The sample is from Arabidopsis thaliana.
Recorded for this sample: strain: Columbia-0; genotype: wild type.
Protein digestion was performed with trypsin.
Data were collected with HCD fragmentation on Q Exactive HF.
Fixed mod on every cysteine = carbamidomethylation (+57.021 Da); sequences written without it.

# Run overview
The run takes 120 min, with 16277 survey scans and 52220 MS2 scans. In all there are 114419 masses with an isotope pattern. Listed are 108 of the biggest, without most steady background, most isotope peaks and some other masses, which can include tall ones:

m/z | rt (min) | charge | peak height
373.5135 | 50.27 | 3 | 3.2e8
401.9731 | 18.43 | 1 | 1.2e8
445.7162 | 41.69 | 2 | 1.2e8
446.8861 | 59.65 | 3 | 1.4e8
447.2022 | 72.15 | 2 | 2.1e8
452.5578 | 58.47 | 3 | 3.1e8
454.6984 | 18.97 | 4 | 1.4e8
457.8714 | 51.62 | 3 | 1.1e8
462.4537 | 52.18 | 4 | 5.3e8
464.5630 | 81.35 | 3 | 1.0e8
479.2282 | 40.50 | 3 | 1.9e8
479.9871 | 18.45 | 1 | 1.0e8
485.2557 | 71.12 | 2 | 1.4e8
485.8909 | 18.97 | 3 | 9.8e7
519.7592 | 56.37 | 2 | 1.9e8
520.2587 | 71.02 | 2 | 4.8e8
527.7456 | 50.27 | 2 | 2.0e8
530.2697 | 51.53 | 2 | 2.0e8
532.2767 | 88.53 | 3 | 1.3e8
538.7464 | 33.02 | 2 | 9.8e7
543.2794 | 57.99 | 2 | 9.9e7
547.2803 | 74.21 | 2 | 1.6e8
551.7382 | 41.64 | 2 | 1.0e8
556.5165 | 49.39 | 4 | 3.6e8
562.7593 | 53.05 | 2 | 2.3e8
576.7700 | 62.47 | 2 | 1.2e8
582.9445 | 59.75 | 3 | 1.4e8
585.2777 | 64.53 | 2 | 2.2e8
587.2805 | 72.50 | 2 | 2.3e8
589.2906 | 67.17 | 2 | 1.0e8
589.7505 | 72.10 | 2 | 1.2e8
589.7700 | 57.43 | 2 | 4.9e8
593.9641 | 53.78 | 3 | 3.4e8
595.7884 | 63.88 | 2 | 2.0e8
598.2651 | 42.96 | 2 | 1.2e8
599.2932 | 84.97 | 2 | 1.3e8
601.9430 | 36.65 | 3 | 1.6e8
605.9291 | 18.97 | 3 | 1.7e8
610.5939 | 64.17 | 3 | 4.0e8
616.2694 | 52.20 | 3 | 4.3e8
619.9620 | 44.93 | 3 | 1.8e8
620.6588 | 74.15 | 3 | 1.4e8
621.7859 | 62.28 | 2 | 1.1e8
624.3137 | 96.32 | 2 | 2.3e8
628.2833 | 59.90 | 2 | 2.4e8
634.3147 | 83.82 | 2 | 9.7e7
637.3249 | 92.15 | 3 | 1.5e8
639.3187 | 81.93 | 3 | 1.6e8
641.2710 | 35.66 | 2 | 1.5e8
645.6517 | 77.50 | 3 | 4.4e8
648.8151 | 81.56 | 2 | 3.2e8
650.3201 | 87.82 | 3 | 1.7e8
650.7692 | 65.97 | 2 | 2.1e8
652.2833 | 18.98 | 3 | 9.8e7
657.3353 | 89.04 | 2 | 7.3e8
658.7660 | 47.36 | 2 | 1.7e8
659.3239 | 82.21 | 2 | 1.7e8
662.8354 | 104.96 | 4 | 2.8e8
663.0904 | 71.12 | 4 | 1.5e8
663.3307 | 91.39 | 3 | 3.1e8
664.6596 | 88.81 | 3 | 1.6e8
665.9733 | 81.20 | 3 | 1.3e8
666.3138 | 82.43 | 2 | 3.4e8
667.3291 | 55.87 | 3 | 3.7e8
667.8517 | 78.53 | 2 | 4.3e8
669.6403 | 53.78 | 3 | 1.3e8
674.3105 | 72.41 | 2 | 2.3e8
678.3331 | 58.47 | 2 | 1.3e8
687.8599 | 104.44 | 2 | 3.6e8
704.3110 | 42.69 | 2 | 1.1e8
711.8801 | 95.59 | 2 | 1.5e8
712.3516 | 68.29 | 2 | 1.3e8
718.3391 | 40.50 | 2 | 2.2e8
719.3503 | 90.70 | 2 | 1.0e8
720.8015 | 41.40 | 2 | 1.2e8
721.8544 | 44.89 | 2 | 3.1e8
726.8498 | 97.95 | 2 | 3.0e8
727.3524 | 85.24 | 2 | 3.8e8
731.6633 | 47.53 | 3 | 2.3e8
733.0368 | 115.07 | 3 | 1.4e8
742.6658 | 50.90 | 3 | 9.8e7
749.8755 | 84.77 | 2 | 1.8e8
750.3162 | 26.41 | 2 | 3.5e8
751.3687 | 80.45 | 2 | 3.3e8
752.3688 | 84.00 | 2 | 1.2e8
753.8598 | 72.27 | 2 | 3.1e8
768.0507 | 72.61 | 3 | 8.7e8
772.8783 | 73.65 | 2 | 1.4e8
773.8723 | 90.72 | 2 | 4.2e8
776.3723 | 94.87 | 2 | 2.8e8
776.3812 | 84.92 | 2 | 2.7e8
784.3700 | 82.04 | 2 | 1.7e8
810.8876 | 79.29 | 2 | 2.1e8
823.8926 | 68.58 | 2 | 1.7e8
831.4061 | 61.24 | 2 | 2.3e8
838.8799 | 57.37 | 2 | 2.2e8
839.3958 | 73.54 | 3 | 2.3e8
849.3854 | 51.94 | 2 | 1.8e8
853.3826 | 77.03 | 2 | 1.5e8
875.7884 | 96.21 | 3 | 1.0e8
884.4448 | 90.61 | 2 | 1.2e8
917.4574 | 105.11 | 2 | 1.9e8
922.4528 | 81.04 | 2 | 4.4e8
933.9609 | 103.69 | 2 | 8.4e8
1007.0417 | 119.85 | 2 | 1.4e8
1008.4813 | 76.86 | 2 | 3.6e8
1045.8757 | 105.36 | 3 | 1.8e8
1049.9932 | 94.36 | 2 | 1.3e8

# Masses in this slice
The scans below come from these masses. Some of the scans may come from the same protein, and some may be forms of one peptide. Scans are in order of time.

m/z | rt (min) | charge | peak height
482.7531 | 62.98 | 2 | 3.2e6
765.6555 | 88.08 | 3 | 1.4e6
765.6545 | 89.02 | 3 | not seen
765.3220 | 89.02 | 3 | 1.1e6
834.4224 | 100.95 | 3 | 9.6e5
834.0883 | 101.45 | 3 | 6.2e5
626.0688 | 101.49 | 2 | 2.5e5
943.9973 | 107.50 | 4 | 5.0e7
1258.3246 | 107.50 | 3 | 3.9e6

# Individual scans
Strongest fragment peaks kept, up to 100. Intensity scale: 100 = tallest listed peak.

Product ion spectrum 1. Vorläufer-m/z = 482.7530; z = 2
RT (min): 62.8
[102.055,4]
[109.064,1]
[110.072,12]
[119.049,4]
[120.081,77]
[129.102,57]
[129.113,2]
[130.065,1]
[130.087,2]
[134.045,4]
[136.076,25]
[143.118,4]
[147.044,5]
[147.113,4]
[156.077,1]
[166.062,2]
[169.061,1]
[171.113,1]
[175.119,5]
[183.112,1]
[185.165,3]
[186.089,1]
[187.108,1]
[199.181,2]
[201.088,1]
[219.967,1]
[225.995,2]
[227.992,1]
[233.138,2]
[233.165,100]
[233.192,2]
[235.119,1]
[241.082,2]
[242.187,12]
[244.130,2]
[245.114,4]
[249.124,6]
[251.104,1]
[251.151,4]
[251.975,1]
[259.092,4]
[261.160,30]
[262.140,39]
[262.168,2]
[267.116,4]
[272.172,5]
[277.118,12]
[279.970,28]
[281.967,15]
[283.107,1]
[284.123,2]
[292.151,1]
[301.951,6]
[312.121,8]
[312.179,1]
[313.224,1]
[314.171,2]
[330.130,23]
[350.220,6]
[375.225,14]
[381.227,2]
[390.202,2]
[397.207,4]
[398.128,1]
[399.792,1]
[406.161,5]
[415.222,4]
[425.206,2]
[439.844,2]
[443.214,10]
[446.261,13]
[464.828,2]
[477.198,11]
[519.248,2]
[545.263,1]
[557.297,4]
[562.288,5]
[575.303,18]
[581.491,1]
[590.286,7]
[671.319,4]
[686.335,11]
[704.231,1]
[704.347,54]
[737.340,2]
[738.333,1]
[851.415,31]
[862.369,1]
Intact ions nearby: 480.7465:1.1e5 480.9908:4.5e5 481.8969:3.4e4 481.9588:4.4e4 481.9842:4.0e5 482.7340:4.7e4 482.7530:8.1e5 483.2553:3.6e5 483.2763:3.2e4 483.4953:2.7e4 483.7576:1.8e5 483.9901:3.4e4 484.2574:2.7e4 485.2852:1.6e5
Assignment: LFEEALKD
Certainty: 0.99
Protein: Peroxisomal acyl-coenzyme A oxidase 1 (ACX1, O65202) (or a close relative)
Assigned peaks: 102.055 is imm. E | 120.081 is imm. F | 134.045 is y1+ | 201.088 is int. EA | 233.165 is a2+ | 241.082 is int. EE-H2O | 242.187 is int. LK | 244.130 is y2-H2O+ | 245.114 is y2-NH3+ | 249.124 is int. FE-CO | 259.092 is int. EE | 261.160 is b2+ | 262.140 is y2+ | 277.118 is int. FE | 312.121 is int. EEA-H2O | 313.224 is int. ALK | 314.171 is int. EAL | 330.130 is int. EEA | 375.225 is y3+ | 390.202 is b3+ | 406.161 is int. FEE | 443.214 is int. EEAL | 446.261 is y4+ | 477.198 is int. FEEA | 519.248 is b4+ | 557.297 is y5-H2O+ | 562.288 is a5+ | 575.303 is y5+ | 590.286 is b5+ | 686.335 is y6-H2O+ | 704.347 is y6+ | 851.415 is y7+

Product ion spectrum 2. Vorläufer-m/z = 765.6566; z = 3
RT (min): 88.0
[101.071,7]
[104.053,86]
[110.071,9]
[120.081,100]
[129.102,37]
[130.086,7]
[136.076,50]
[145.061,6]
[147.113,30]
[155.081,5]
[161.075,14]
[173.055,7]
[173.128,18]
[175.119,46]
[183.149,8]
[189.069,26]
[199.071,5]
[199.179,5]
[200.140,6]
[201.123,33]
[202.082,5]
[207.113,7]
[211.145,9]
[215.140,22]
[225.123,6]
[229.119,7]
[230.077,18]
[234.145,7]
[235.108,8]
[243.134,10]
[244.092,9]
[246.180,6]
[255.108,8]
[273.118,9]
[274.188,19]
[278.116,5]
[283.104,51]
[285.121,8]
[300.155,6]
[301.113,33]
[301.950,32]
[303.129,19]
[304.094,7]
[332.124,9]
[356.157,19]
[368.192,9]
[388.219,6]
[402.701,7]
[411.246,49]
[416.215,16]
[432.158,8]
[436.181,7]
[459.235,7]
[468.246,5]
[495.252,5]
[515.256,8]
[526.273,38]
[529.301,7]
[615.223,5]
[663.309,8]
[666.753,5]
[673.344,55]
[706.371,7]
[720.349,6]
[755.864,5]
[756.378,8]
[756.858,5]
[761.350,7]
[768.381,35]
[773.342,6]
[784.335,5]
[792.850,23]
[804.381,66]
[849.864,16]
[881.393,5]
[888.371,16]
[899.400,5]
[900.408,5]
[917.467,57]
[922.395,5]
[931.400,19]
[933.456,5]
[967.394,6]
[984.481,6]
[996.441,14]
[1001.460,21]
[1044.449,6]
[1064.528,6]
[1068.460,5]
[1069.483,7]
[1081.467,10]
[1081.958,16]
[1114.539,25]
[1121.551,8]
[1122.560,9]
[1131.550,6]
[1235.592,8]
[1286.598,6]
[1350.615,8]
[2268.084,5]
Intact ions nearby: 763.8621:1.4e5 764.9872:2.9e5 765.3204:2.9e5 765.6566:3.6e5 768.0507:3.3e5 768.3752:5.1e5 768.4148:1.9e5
Assignment: MGN(deam)GAYNSM(ox)DNGFLMFDHVR at M+2
Certainty: 0.90
Protein: Peroxisomal acyl-coenzyme A oxidase 1 (ACX1, O65202)
Assigned peaks: 104.053 is imm. M | 110.071 is imm. H | 120.081 is imm. F | 136.076 is imm. Y | 145.061 is int. GN(deam)-CO | 161.075 is a2+ | 173.055 is int. GN(deam) | 175.119 is y1+ | 189.069 is b2+ | 202.082 is int. NS | 207.113 is int. AY-CO | 230.077 is int. DN | 235.108 is int. AY | 244.092 is int. N(deam)GA | 274.188 is y2+ | 278.116 is int. YN | 301.113 is int. GN(deam)GA | 304.094 is b3+ | 402.701 is y6++ | 411.246 is y3+ | 432.158 is b5+ | 436.181 is int. AYNS | 459.235 is y7++ | 526.273 is y4+ | 673.344 is y5+ | 784.335 is y13-NH3++ | 792.850 is y13++ | 804.381 is y6+ | 849.864 is y14++ | 899.400 is y15-CH4SO++ | 917.467 is y7+ | 922.395 is y15-H2O++ | 931.400 is y15++ | 1044.449 is y18-NH3++ | 1064.528 is y8+ | 1081.467 is y19++ | 1121.551 is y9+ | 1122.560 is y9+ iso1 | 1235.592 is y10+ | 1350.615 is y11+

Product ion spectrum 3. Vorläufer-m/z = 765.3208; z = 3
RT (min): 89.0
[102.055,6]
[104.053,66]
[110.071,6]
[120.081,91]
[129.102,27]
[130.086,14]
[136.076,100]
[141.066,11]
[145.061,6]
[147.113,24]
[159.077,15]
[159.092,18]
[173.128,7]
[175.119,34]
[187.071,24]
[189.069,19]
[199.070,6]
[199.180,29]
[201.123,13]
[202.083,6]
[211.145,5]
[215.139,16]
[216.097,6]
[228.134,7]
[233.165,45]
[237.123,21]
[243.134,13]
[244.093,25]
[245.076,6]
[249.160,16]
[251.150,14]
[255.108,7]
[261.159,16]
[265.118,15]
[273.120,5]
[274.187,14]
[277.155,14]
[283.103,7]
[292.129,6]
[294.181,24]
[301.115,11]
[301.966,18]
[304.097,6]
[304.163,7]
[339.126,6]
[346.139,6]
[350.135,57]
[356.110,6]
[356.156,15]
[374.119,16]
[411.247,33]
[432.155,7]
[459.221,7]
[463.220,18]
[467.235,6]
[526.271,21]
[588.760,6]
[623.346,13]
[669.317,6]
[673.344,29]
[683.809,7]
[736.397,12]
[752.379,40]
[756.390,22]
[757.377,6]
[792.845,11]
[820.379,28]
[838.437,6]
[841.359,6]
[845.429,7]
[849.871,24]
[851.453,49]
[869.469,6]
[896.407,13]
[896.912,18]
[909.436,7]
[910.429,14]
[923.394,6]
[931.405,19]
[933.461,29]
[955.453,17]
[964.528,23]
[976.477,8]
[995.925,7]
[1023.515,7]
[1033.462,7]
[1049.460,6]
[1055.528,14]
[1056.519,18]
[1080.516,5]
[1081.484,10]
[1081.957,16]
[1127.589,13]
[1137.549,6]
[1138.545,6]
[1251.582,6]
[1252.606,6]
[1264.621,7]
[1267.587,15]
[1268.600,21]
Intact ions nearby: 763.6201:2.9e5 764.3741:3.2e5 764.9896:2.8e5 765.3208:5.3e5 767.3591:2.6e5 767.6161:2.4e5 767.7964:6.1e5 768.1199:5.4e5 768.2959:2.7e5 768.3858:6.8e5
Assignment: MGN(deam)GAYNSMDNGFLM(ox)FDHVR at M+1
Certainty: 0.90
Protein: Peroxisomal acyl-coenzyme A oxidase 1 (ACX1, O65202)
Assigned peaks: 104.053 is imm. M | 110.071 is imm. H | 120.081 is imm. F | 136.076 is imm. Y | 175.119 is y1+ | 189.069 is b2+ | 244.093 is int. N(deam)GA | 274.187 is y2+ | 292.129 is int. GAY | 301.115 is int. GN(deam)GA | 304.097 is b3+ | 411.247 is y3+ | 432.155 is b5+ | 467.235 is y7++ | 526.271 is y4+ | 673.344 is y5+ | 683.809 is y11++ | 792.845 is y13++ | 820.379 is y6+ | 841.359 is y14-NH3++ | 849.871 is y14++ | 931.405 is y15++ | 933.461 is y7+ | 1080.516 is y8+ | 1137.549 is y9+ | 1138.545 is y9+ iso1 | 1251.582 is y10+

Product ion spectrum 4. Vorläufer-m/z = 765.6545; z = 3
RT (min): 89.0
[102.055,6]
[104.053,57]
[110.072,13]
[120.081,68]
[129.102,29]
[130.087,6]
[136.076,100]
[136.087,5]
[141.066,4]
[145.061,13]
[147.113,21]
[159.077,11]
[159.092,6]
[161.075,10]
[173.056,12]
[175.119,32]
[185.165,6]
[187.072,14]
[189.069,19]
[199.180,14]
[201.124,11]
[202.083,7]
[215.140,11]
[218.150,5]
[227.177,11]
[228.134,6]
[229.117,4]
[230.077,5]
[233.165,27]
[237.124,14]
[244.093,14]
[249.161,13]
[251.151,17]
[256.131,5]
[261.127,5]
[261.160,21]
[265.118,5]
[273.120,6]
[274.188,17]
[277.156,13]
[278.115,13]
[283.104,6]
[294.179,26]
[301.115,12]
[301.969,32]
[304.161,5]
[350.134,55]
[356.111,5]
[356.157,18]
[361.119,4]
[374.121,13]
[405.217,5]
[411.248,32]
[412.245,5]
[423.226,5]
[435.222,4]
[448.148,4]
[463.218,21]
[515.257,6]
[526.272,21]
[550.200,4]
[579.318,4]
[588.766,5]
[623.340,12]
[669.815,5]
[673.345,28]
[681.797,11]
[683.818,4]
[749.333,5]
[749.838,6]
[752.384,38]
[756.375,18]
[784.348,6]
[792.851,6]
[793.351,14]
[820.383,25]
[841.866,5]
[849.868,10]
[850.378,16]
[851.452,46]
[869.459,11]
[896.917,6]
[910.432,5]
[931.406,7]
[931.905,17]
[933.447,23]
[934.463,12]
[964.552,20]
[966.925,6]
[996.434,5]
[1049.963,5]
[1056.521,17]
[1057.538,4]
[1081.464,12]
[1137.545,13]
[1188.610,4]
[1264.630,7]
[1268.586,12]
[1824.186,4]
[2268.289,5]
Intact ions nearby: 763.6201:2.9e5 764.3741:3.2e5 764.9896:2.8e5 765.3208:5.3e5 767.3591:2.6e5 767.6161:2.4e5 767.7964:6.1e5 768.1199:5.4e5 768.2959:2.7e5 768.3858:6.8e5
Assignment: MGN(deam)GAYNSMDNGFLM(ox)FDHVR at M+2
Certainty: 0.90
Protein: Peroxisomal acyl-coenzyme A oxidase 1 (ACX1, O65202)
Assigned peaks: 104.053 is imm. M | 110.072 is imm. H | 120.081 is imm. F | 136.076 is imm. Y | 161.075 is a2+ | 175.119 is y1+ | 189.069 is b2+ | 230.077 is int. GN(deam)G | 244.093 is int. N(deam)GA | 274.188 is y2+ | 301.115 is int. GN(deam)GA | 361.119 is b4+ | 411.248 is y3+ | 448.148 is int. NSMD | 526.272 is y4+ | 673.345 is y5+ | 683.818 is y11++ | 749.333 is y12++ | 749.838 is y12++ iso1 | 756.375 is y6-CH4SO+ | 784.348 is y13-NH3++ | 792.851 is y13++ | 793.351 is y13++ iso1 | 820.383 is y6+ | 849.868 is y14++ | 869.459 is y7-CH4SO+ | 931.406 is y15++ | 931.905 is y15++ iso1 | 933.447 is y7+ | 966.925 is y16++ | 1081.464 is y19++ | 1137.545 is y9+

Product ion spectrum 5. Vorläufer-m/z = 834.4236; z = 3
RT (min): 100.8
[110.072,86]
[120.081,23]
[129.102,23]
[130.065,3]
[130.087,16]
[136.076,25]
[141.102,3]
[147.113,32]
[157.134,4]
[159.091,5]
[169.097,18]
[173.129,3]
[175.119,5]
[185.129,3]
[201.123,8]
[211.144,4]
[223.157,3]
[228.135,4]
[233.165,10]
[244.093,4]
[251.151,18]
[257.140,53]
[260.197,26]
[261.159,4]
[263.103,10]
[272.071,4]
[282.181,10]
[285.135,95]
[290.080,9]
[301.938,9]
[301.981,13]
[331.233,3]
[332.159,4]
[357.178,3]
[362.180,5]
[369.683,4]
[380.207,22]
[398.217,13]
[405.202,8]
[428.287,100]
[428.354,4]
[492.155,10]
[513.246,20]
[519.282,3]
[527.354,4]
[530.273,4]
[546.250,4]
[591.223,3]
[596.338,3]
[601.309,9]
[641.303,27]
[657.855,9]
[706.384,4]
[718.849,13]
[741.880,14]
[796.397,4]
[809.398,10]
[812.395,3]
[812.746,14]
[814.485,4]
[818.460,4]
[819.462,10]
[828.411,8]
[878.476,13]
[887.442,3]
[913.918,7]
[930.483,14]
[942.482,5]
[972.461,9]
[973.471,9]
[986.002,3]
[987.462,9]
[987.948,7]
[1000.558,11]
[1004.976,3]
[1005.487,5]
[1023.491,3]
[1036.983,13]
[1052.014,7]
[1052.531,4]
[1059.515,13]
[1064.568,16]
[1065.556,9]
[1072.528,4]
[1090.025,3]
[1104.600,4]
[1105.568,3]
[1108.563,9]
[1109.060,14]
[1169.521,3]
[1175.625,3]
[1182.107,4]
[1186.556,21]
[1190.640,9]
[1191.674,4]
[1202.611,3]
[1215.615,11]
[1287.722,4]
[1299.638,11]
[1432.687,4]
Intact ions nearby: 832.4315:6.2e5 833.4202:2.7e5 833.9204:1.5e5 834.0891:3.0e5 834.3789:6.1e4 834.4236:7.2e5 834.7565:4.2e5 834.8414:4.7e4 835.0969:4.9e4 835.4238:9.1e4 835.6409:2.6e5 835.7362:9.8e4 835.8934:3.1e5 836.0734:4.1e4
Assignment: HFIDQPAYVDLHWGM(ox)FVPAIK at M+1
Certainty: 0.99
Protein: Peroxisomal acyl-coenzyme A oxidase 1 (ACX1, O65202)
Assigned peaks: 110.072 is imm. H | 120.081 is imm. F | 129.102 is y1-H2O+ | 130.087 is y1-NH3+ | 136.076 is imm. Y | 141.102 is int. PA-CO | 147.113 is y1+ | 157.134 is int. AI-CO | 159.091 is imm. W | 169.097 is int. PA | 185.129 is int. AI | 223.157 is int. LH-CO | 233.165 is int. FI-CO | 244.093 is int. DQ | 251.151 is int. LH | 257.140 is a2+ | 260.197 is y2+ | 261.159 is int. FI | 282.181 is int. PAI | 285.135 is b2+ | 331.233 is y3+ | 332.159 is int. PAY | 357.178 is int. IDQ | 369.683 is b6++ | 380.207 is b3-H2O+ | 398.217 is b3+ | 405.202 is b7++ | 428.287 is y4+ | 513.246 is b4+ | 527.354 is y5+ | 601.309 is y10++ | 641.303 is b5+ | 657.855 is y11++ | 718.849 is b12++ | 809.398 is b7+ | 814.485 is y8-CH4SO+ | 828.411 is precursor-NH3+++ | 878.476 is y8+ | 913.918 is b15++ | 930.483 is y16++ | 972.461 is b8+ | 973.471 is b8+ iso1 | 986.002 is y17-NH3++ | 987.462 is b16++ | 1000.558 is y9-CH4SO+ | 1036.983 is b17++ | 1052.014 is y18++ | 1064.568 is y9+ | 1108.563 is y19++ | 1109.060 is y19++ iso1 | 1169.521 is b10-NH3+ | 1182.107 is y20++ | 1186.556 is b10+ | 1299.638 is b11+

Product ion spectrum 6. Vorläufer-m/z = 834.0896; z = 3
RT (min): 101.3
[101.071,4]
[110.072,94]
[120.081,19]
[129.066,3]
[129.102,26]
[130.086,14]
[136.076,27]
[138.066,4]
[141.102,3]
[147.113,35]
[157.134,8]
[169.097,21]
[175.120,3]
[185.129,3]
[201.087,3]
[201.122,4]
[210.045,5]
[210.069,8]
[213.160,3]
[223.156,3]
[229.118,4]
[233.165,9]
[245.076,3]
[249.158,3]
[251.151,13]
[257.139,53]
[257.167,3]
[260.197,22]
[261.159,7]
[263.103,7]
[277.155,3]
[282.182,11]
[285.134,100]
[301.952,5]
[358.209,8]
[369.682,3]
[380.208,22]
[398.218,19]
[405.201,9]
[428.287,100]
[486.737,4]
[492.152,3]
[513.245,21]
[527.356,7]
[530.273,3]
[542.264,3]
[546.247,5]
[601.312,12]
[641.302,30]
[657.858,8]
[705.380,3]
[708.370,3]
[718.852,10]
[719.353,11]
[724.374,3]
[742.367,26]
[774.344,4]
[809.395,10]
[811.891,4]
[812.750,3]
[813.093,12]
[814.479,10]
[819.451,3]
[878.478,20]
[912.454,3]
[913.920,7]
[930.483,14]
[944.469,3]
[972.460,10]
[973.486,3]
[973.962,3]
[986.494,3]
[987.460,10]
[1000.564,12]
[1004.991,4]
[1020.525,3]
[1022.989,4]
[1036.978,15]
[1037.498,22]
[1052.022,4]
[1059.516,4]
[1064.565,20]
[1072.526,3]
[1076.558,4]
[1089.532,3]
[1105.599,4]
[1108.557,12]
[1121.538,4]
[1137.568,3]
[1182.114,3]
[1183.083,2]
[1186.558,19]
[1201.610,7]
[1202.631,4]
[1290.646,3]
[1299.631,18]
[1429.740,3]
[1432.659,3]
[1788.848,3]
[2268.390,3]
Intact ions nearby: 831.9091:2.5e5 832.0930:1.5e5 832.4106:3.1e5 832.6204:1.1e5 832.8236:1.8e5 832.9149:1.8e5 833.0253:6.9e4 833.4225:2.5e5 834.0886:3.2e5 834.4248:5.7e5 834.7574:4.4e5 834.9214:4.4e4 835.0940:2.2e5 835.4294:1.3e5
Assignment: HFIDQPAYVDLHWGM(ox)FVPAIK
Certainty: 0.99
Protein: Peroxisomal acyl-coenzyme A oxidase 1 (ACX1, O65202)
Assigned peaks: 101.071 is imm. Q | 110.072 is imm. H | 120.081 is imm. F | 129.102 is y1-H2O+ | 130.086 is y1-NH3+ | 136.076 is imm. Y | 141.102 is int. PA-CO | 147.113 is y1+ | 157.134 is int. AI-CO | 169.097 is int. PA | 185.129 is int. AI | 201.122 is int. ID-CO | 223.156 is int. LH-CO | 229.118 is int. ID | 233.165 is int. FI-CO | 251.151 is int. LH | 257.139 is a2+ | 260.197 is y2+ | 261.159 is int. FI | 282.182 is int. PAI | 285.134 is b2+ | 369.682 is b6++ | 380.208 is b3-H2O+ | 398.218 is b3+ | 405.201 is b7++ | 428.287 is y4+ | 486.737 is b8++ | 513.245 is b4+ | 527.356 is y5+ | 601.312 is y10++ | 641.302 is b5+ | 657.858 is y11++ | 718.852 is b12++ | 719.353 is b12++ iso1 | 809.395 is b7+ | 811.891 is b13++ | 812.750 is precursor-CH4SO+++ | 814.479 is y8-CH4SO+ | 878.478 is y8+ | 913.920 is b15++ | 930.483 is y16++ | 944.469 is a8+ | 972.460 is b8+ | 987.460 is b16++ | 1000.564 is y9-CH4SO+ | 1036.978 is b17++ | 1052.022 is y18++ | 1064.565 is y9+ | 1076.558 is y19-CH4SO++ | 1108.557 is y19++ | 1182.114 is y20++ | 1186.558 is b10+ | 1201.610 is y10+ | 1299.631 is b11+ | 1429.740 is y12+

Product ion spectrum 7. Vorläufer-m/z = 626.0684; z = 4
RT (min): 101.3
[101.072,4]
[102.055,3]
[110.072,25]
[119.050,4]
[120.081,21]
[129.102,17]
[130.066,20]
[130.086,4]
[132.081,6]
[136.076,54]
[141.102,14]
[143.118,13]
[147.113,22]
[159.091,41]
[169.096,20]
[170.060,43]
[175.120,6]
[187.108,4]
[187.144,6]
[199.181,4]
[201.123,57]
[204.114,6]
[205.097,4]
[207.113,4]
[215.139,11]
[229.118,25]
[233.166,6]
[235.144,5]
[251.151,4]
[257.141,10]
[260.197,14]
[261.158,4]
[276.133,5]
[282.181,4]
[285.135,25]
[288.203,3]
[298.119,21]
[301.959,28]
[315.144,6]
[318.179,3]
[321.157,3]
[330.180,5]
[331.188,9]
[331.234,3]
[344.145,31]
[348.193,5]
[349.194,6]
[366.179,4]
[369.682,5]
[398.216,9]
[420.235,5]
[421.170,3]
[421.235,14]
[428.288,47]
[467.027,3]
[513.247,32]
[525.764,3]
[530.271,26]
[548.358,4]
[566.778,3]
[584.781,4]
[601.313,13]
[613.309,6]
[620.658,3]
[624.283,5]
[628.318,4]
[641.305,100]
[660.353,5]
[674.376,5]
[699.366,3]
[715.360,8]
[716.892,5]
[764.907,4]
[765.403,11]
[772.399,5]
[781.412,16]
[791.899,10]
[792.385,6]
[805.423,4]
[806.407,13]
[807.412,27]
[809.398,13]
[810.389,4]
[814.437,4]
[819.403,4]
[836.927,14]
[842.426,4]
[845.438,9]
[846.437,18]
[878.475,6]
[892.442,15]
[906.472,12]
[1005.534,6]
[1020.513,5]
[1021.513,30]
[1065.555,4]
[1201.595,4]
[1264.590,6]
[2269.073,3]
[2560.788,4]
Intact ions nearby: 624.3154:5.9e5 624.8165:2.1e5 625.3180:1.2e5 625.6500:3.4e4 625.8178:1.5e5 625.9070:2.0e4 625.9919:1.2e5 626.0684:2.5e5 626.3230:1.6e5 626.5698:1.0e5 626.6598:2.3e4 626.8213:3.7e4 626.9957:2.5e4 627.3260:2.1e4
Assignment: HFIDQPAYVDLHWGM(ox)FVPAIK at M+1
Certainty: 0.98
Protein: Peroxisomal acyl-coenzyme A oxidase 1 (ACX1, O65202)
Assigned peaks: 101.072 is imm. Q | 110.072 is imm. H | 120.081 is imm. F | 129.102 is y1-H2O+ | 130.086 is y1-NH3+ | 136.076 is imm. Y | 141.102 is int. PA-CO | 147.113 is y1+ | 159.091 is imm. W | 169.096 is int. PA | 201.123 is int. ID-CO | 229.118 is int. ID | 233.166 is int. FI-CO | 251.151 is int. LH | 257.141 is a2+ | 260.197 is y2+ | 261.158 is int. FI | 282.181 is int. PAI | 285.135 is b2+ | 321.157 is b5++ | 331.234 is y3+ | 366.179 is int. DLH | 369.682 is b6++ | 398.216 is b3+ | 428.288 is y4+ | 513.247 is b4+ | 584.781 is b10-H2O++ | 601.313 is y10++ | 613.309 is a5+ | 620.658 is y16+++ | 624.283 is b5-NH3+ | 641.305 is b5+ | 764.907 is y13++ | 765.403 is y13++ iso1 | 809.398 is b7+ | 814.437 is y14-CH4SO++ | 846.437 is y14++ | 878.475 is y8+

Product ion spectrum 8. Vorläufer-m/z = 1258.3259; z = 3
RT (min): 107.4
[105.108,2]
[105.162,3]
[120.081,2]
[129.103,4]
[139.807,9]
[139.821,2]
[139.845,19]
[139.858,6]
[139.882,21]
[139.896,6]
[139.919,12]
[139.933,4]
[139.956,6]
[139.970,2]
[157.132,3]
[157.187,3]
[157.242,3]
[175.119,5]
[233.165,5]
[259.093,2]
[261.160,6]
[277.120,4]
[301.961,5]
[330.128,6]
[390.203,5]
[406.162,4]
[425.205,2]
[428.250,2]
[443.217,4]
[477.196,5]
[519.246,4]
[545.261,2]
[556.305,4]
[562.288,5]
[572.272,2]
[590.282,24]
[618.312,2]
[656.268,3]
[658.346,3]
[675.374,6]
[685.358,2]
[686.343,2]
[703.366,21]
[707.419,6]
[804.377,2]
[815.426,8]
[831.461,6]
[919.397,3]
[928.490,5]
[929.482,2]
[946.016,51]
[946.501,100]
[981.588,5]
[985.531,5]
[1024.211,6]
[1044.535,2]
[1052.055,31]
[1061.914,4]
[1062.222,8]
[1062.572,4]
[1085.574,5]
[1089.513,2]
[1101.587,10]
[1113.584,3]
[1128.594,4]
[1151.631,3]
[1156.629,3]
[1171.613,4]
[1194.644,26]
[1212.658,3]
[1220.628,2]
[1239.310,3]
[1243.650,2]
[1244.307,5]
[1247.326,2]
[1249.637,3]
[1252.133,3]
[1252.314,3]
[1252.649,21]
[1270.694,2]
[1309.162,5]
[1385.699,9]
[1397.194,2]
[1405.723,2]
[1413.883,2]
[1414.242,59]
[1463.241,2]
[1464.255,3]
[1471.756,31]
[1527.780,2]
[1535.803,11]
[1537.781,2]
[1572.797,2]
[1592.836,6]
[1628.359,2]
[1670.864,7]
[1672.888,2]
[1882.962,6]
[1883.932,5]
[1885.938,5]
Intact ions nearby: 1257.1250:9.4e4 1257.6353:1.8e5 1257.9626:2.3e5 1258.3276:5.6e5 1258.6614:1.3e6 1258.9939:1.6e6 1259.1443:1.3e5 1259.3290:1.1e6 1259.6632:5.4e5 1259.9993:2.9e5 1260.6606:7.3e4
Against scan 1, this peptide measures about 2808.46 Da heavier. The peaks in common include scan 1's b2+, b3+, b4+ and b5+.
Assignment: LFEEALKDPLNDSVVPDGYQEYLRPVLQQQLR
Certainty: 0.99
Protein: Peroxisomal acyl-coenzyme A oxidase 1 (ACX1, O65202)
Assigned peaks: 120.081 is imm. F | 175.119 is y1+ | 233.165 is a2+ | 259.093 is int. EE | 261.160 is b2+ | 277.120 is int. FE | 330.128 is int. EEA | 390.203 is b3+ | 406.162 is int. FEE | 428.250 is int. ALKD | 443.217 is int. EEAL | 477.196 is int. FEEA | 519.246 is b4+ | 562.288 is a5+ | 572.272 is b5-H2O+ | 590.282 is b5+ | 675.374 is a6+ | 685.358 is b6-H2O+ | 703.366 is b6+ | 707.419 is y11++ | 831.461 is b7+ | 946.016 is y15++ | 981.588 is y8+ | 1052.055 is y17++ | 1101.587 is y18++ | 1128.594 is y29+++ | 1156.629 is b10+ | 1171.613 is y30+++ | 1194.644 is y20++ | 1220.628 is y31+++ | 1243.650 is y21-NH3++ | 1252.314 is precursor-H2O+++ | 1252.649 is precursor-NH3+++ | 1309.162 is y22++ | 1385.699 is b12+ | 1405.723 is y24-NH3++ | 1414.242 is y24++ | 1463.241 is y25-NH3++ | 1471.756 is y25++ | 1535.803 is y26++ | 1670.864 is b15+ | 1882.962 is b17+

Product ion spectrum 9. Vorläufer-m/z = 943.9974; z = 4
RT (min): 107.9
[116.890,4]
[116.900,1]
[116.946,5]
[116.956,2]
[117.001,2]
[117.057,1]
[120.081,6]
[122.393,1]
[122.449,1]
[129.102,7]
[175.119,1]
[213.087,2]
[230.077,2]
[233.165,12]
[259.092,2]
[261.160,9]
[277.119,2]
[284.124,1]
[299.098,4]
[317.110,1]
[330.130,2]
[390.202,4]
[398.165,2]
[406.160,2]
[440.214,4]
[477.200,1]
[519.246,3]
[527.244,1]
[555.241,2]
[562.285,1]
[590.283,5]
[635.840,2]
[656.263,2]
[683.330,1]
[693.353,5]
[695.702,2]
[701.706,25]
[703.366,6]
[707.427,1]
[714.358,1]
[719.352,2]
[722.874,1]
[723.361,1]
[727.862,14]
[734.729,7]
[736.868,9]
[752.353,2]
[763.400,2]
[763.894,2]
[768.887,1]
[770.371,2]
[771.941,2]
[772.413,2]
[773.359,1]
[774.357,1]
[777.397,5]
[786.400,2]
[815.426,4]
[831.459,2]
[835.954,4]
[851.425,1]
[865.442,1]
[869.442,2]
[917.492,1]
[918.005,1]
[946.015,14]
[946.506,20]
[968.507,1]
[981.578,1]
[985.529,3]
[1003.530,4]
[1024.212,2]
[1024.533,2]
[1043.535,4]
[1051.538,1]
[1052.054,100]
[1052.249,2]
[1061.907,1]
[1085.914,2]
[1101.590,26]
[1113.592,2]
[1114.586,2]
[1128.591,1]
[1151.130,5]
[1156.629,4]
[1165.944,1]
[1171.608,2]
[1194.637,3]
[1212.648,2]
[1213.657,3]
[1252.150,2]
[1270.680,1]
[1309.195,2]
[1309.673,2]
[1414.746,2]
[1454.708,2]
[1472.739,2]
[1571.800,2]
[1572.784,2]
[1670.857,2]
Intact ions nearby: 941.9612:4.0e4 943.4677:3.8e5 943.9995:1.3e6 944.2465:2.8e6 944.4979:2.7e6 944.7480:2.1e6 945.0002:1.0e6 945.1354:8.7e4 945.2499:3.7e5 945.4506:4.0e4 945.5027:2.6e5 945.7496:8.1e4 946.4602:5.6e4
The same neutral mass as scan 8, at another charge. The peaks in common include that scan's y8+, y11++, y15++, y17++, y18++, y20++, y29+++ and y30+++.
Assignment: LFEEALKDPLNDSVVPDGYQEYLRPVLQQQLR
Certainty: 0.99
Protein: Peroxisomal acyl-coenzyme A oxidase 1 (ACX1, O65202)
Assigned peaks: 120.081 is imm. F | 175.119 is y1+ | 213.087 is int. DP | 230.077 is int. ND | 233.165 is a2+ | 259.092 is int. EE | 261.160 is b2+ | 277.119 is int. FE | 299.098 is int. NDS-H2O | 317.110 is int. NDS | 330.130 is int. EEA | 390.202 is b3+ | 406.160 is int. FEE | 440.214 is int. DPLN | 477.200 is int. FEEA | 519.246 is b4+ | 527.244 is int. PLNDS | 562.285 is a5+ | 590.283 is b5+ | 635.840 is b11++ | 693.353 is b12++ | 701.706 is y17+++ | 703.366 is b6+ | 707.427 is y11++ | 727.862 is b13-H2O++ | 734.729 is y18+++ | 736.868 is b13++ | 771.941 is y12++ | 777.397 is b14-H2O++ | 786.400 is b14++ | 831.459 is b7+ | 917.492 is y14++ | 946.015 is y15++ | 981.578 is y8+ | 1003.530 is y16++ | 1024.212 is y26+++ | 1043.535 is b9+ | 1052.054 is y17++ | 1061.907 is y27+++ | 1101.590 is y18++ | 1128.591 is y29+++ | 1151.130 is y19++ | 1156.629 is b10+ | 1171.608 is y30+++ | 1194.637 is y20++ | 1252.150 is y21++ | 1270.680 is b11+ | 1454.708 is b13-H2O+ | 1472.739 is b13+ | 1571.800 is b14+ | 1670.857 is b15+

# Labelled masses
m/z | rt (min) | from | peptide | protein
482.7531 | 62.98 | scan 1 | LFEEALKD | ACX1 (or a close relative)
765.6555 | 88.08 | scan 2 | MGN(deam)GAYNSM(ox)DNGFLMFDHVR at M+2 | ACX1
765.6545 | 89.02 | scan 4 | MGN(deam)GAYNSMDNGFLM(ox)FDHVR at M+2 | ACX1
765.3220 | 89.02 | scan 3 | MGN(deam)GAYNSMDNGFLM(ox)FDHVR at M+1 | ACX1
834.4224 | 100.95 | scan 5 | HFIDQPAYVDLHWGM(ox)FVPAIK at M+1 | ACX1
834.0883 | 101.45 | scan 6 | HFIDQPAYVDLHWGM(ox)FVPAIK | ACX1
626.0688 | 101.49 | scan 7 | HFIDQPAYVDLHWGM(ox)FVPAIK at M+1 | ACX1
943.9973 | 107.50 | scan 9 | LFEEALKDPLNDSVVPDGYQEYLRPVLQQQLR | ACX1
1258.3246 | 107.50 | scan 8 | LFEEALKDPLNDSVVPDGYQEYLRPVLQQQLR | ACX1

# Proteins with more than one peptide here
- Scans 1, 2, 3, 4, 5, 6, 7, 8 and 9: 4 peptides of Peroxisomal acyl-coenzyme A oxidase 1 (ACX1, O65202). These scans cover residues 91-111, 229-248 and 629-660 of its 664 residues. 1 of the peptides could also come from a close relative.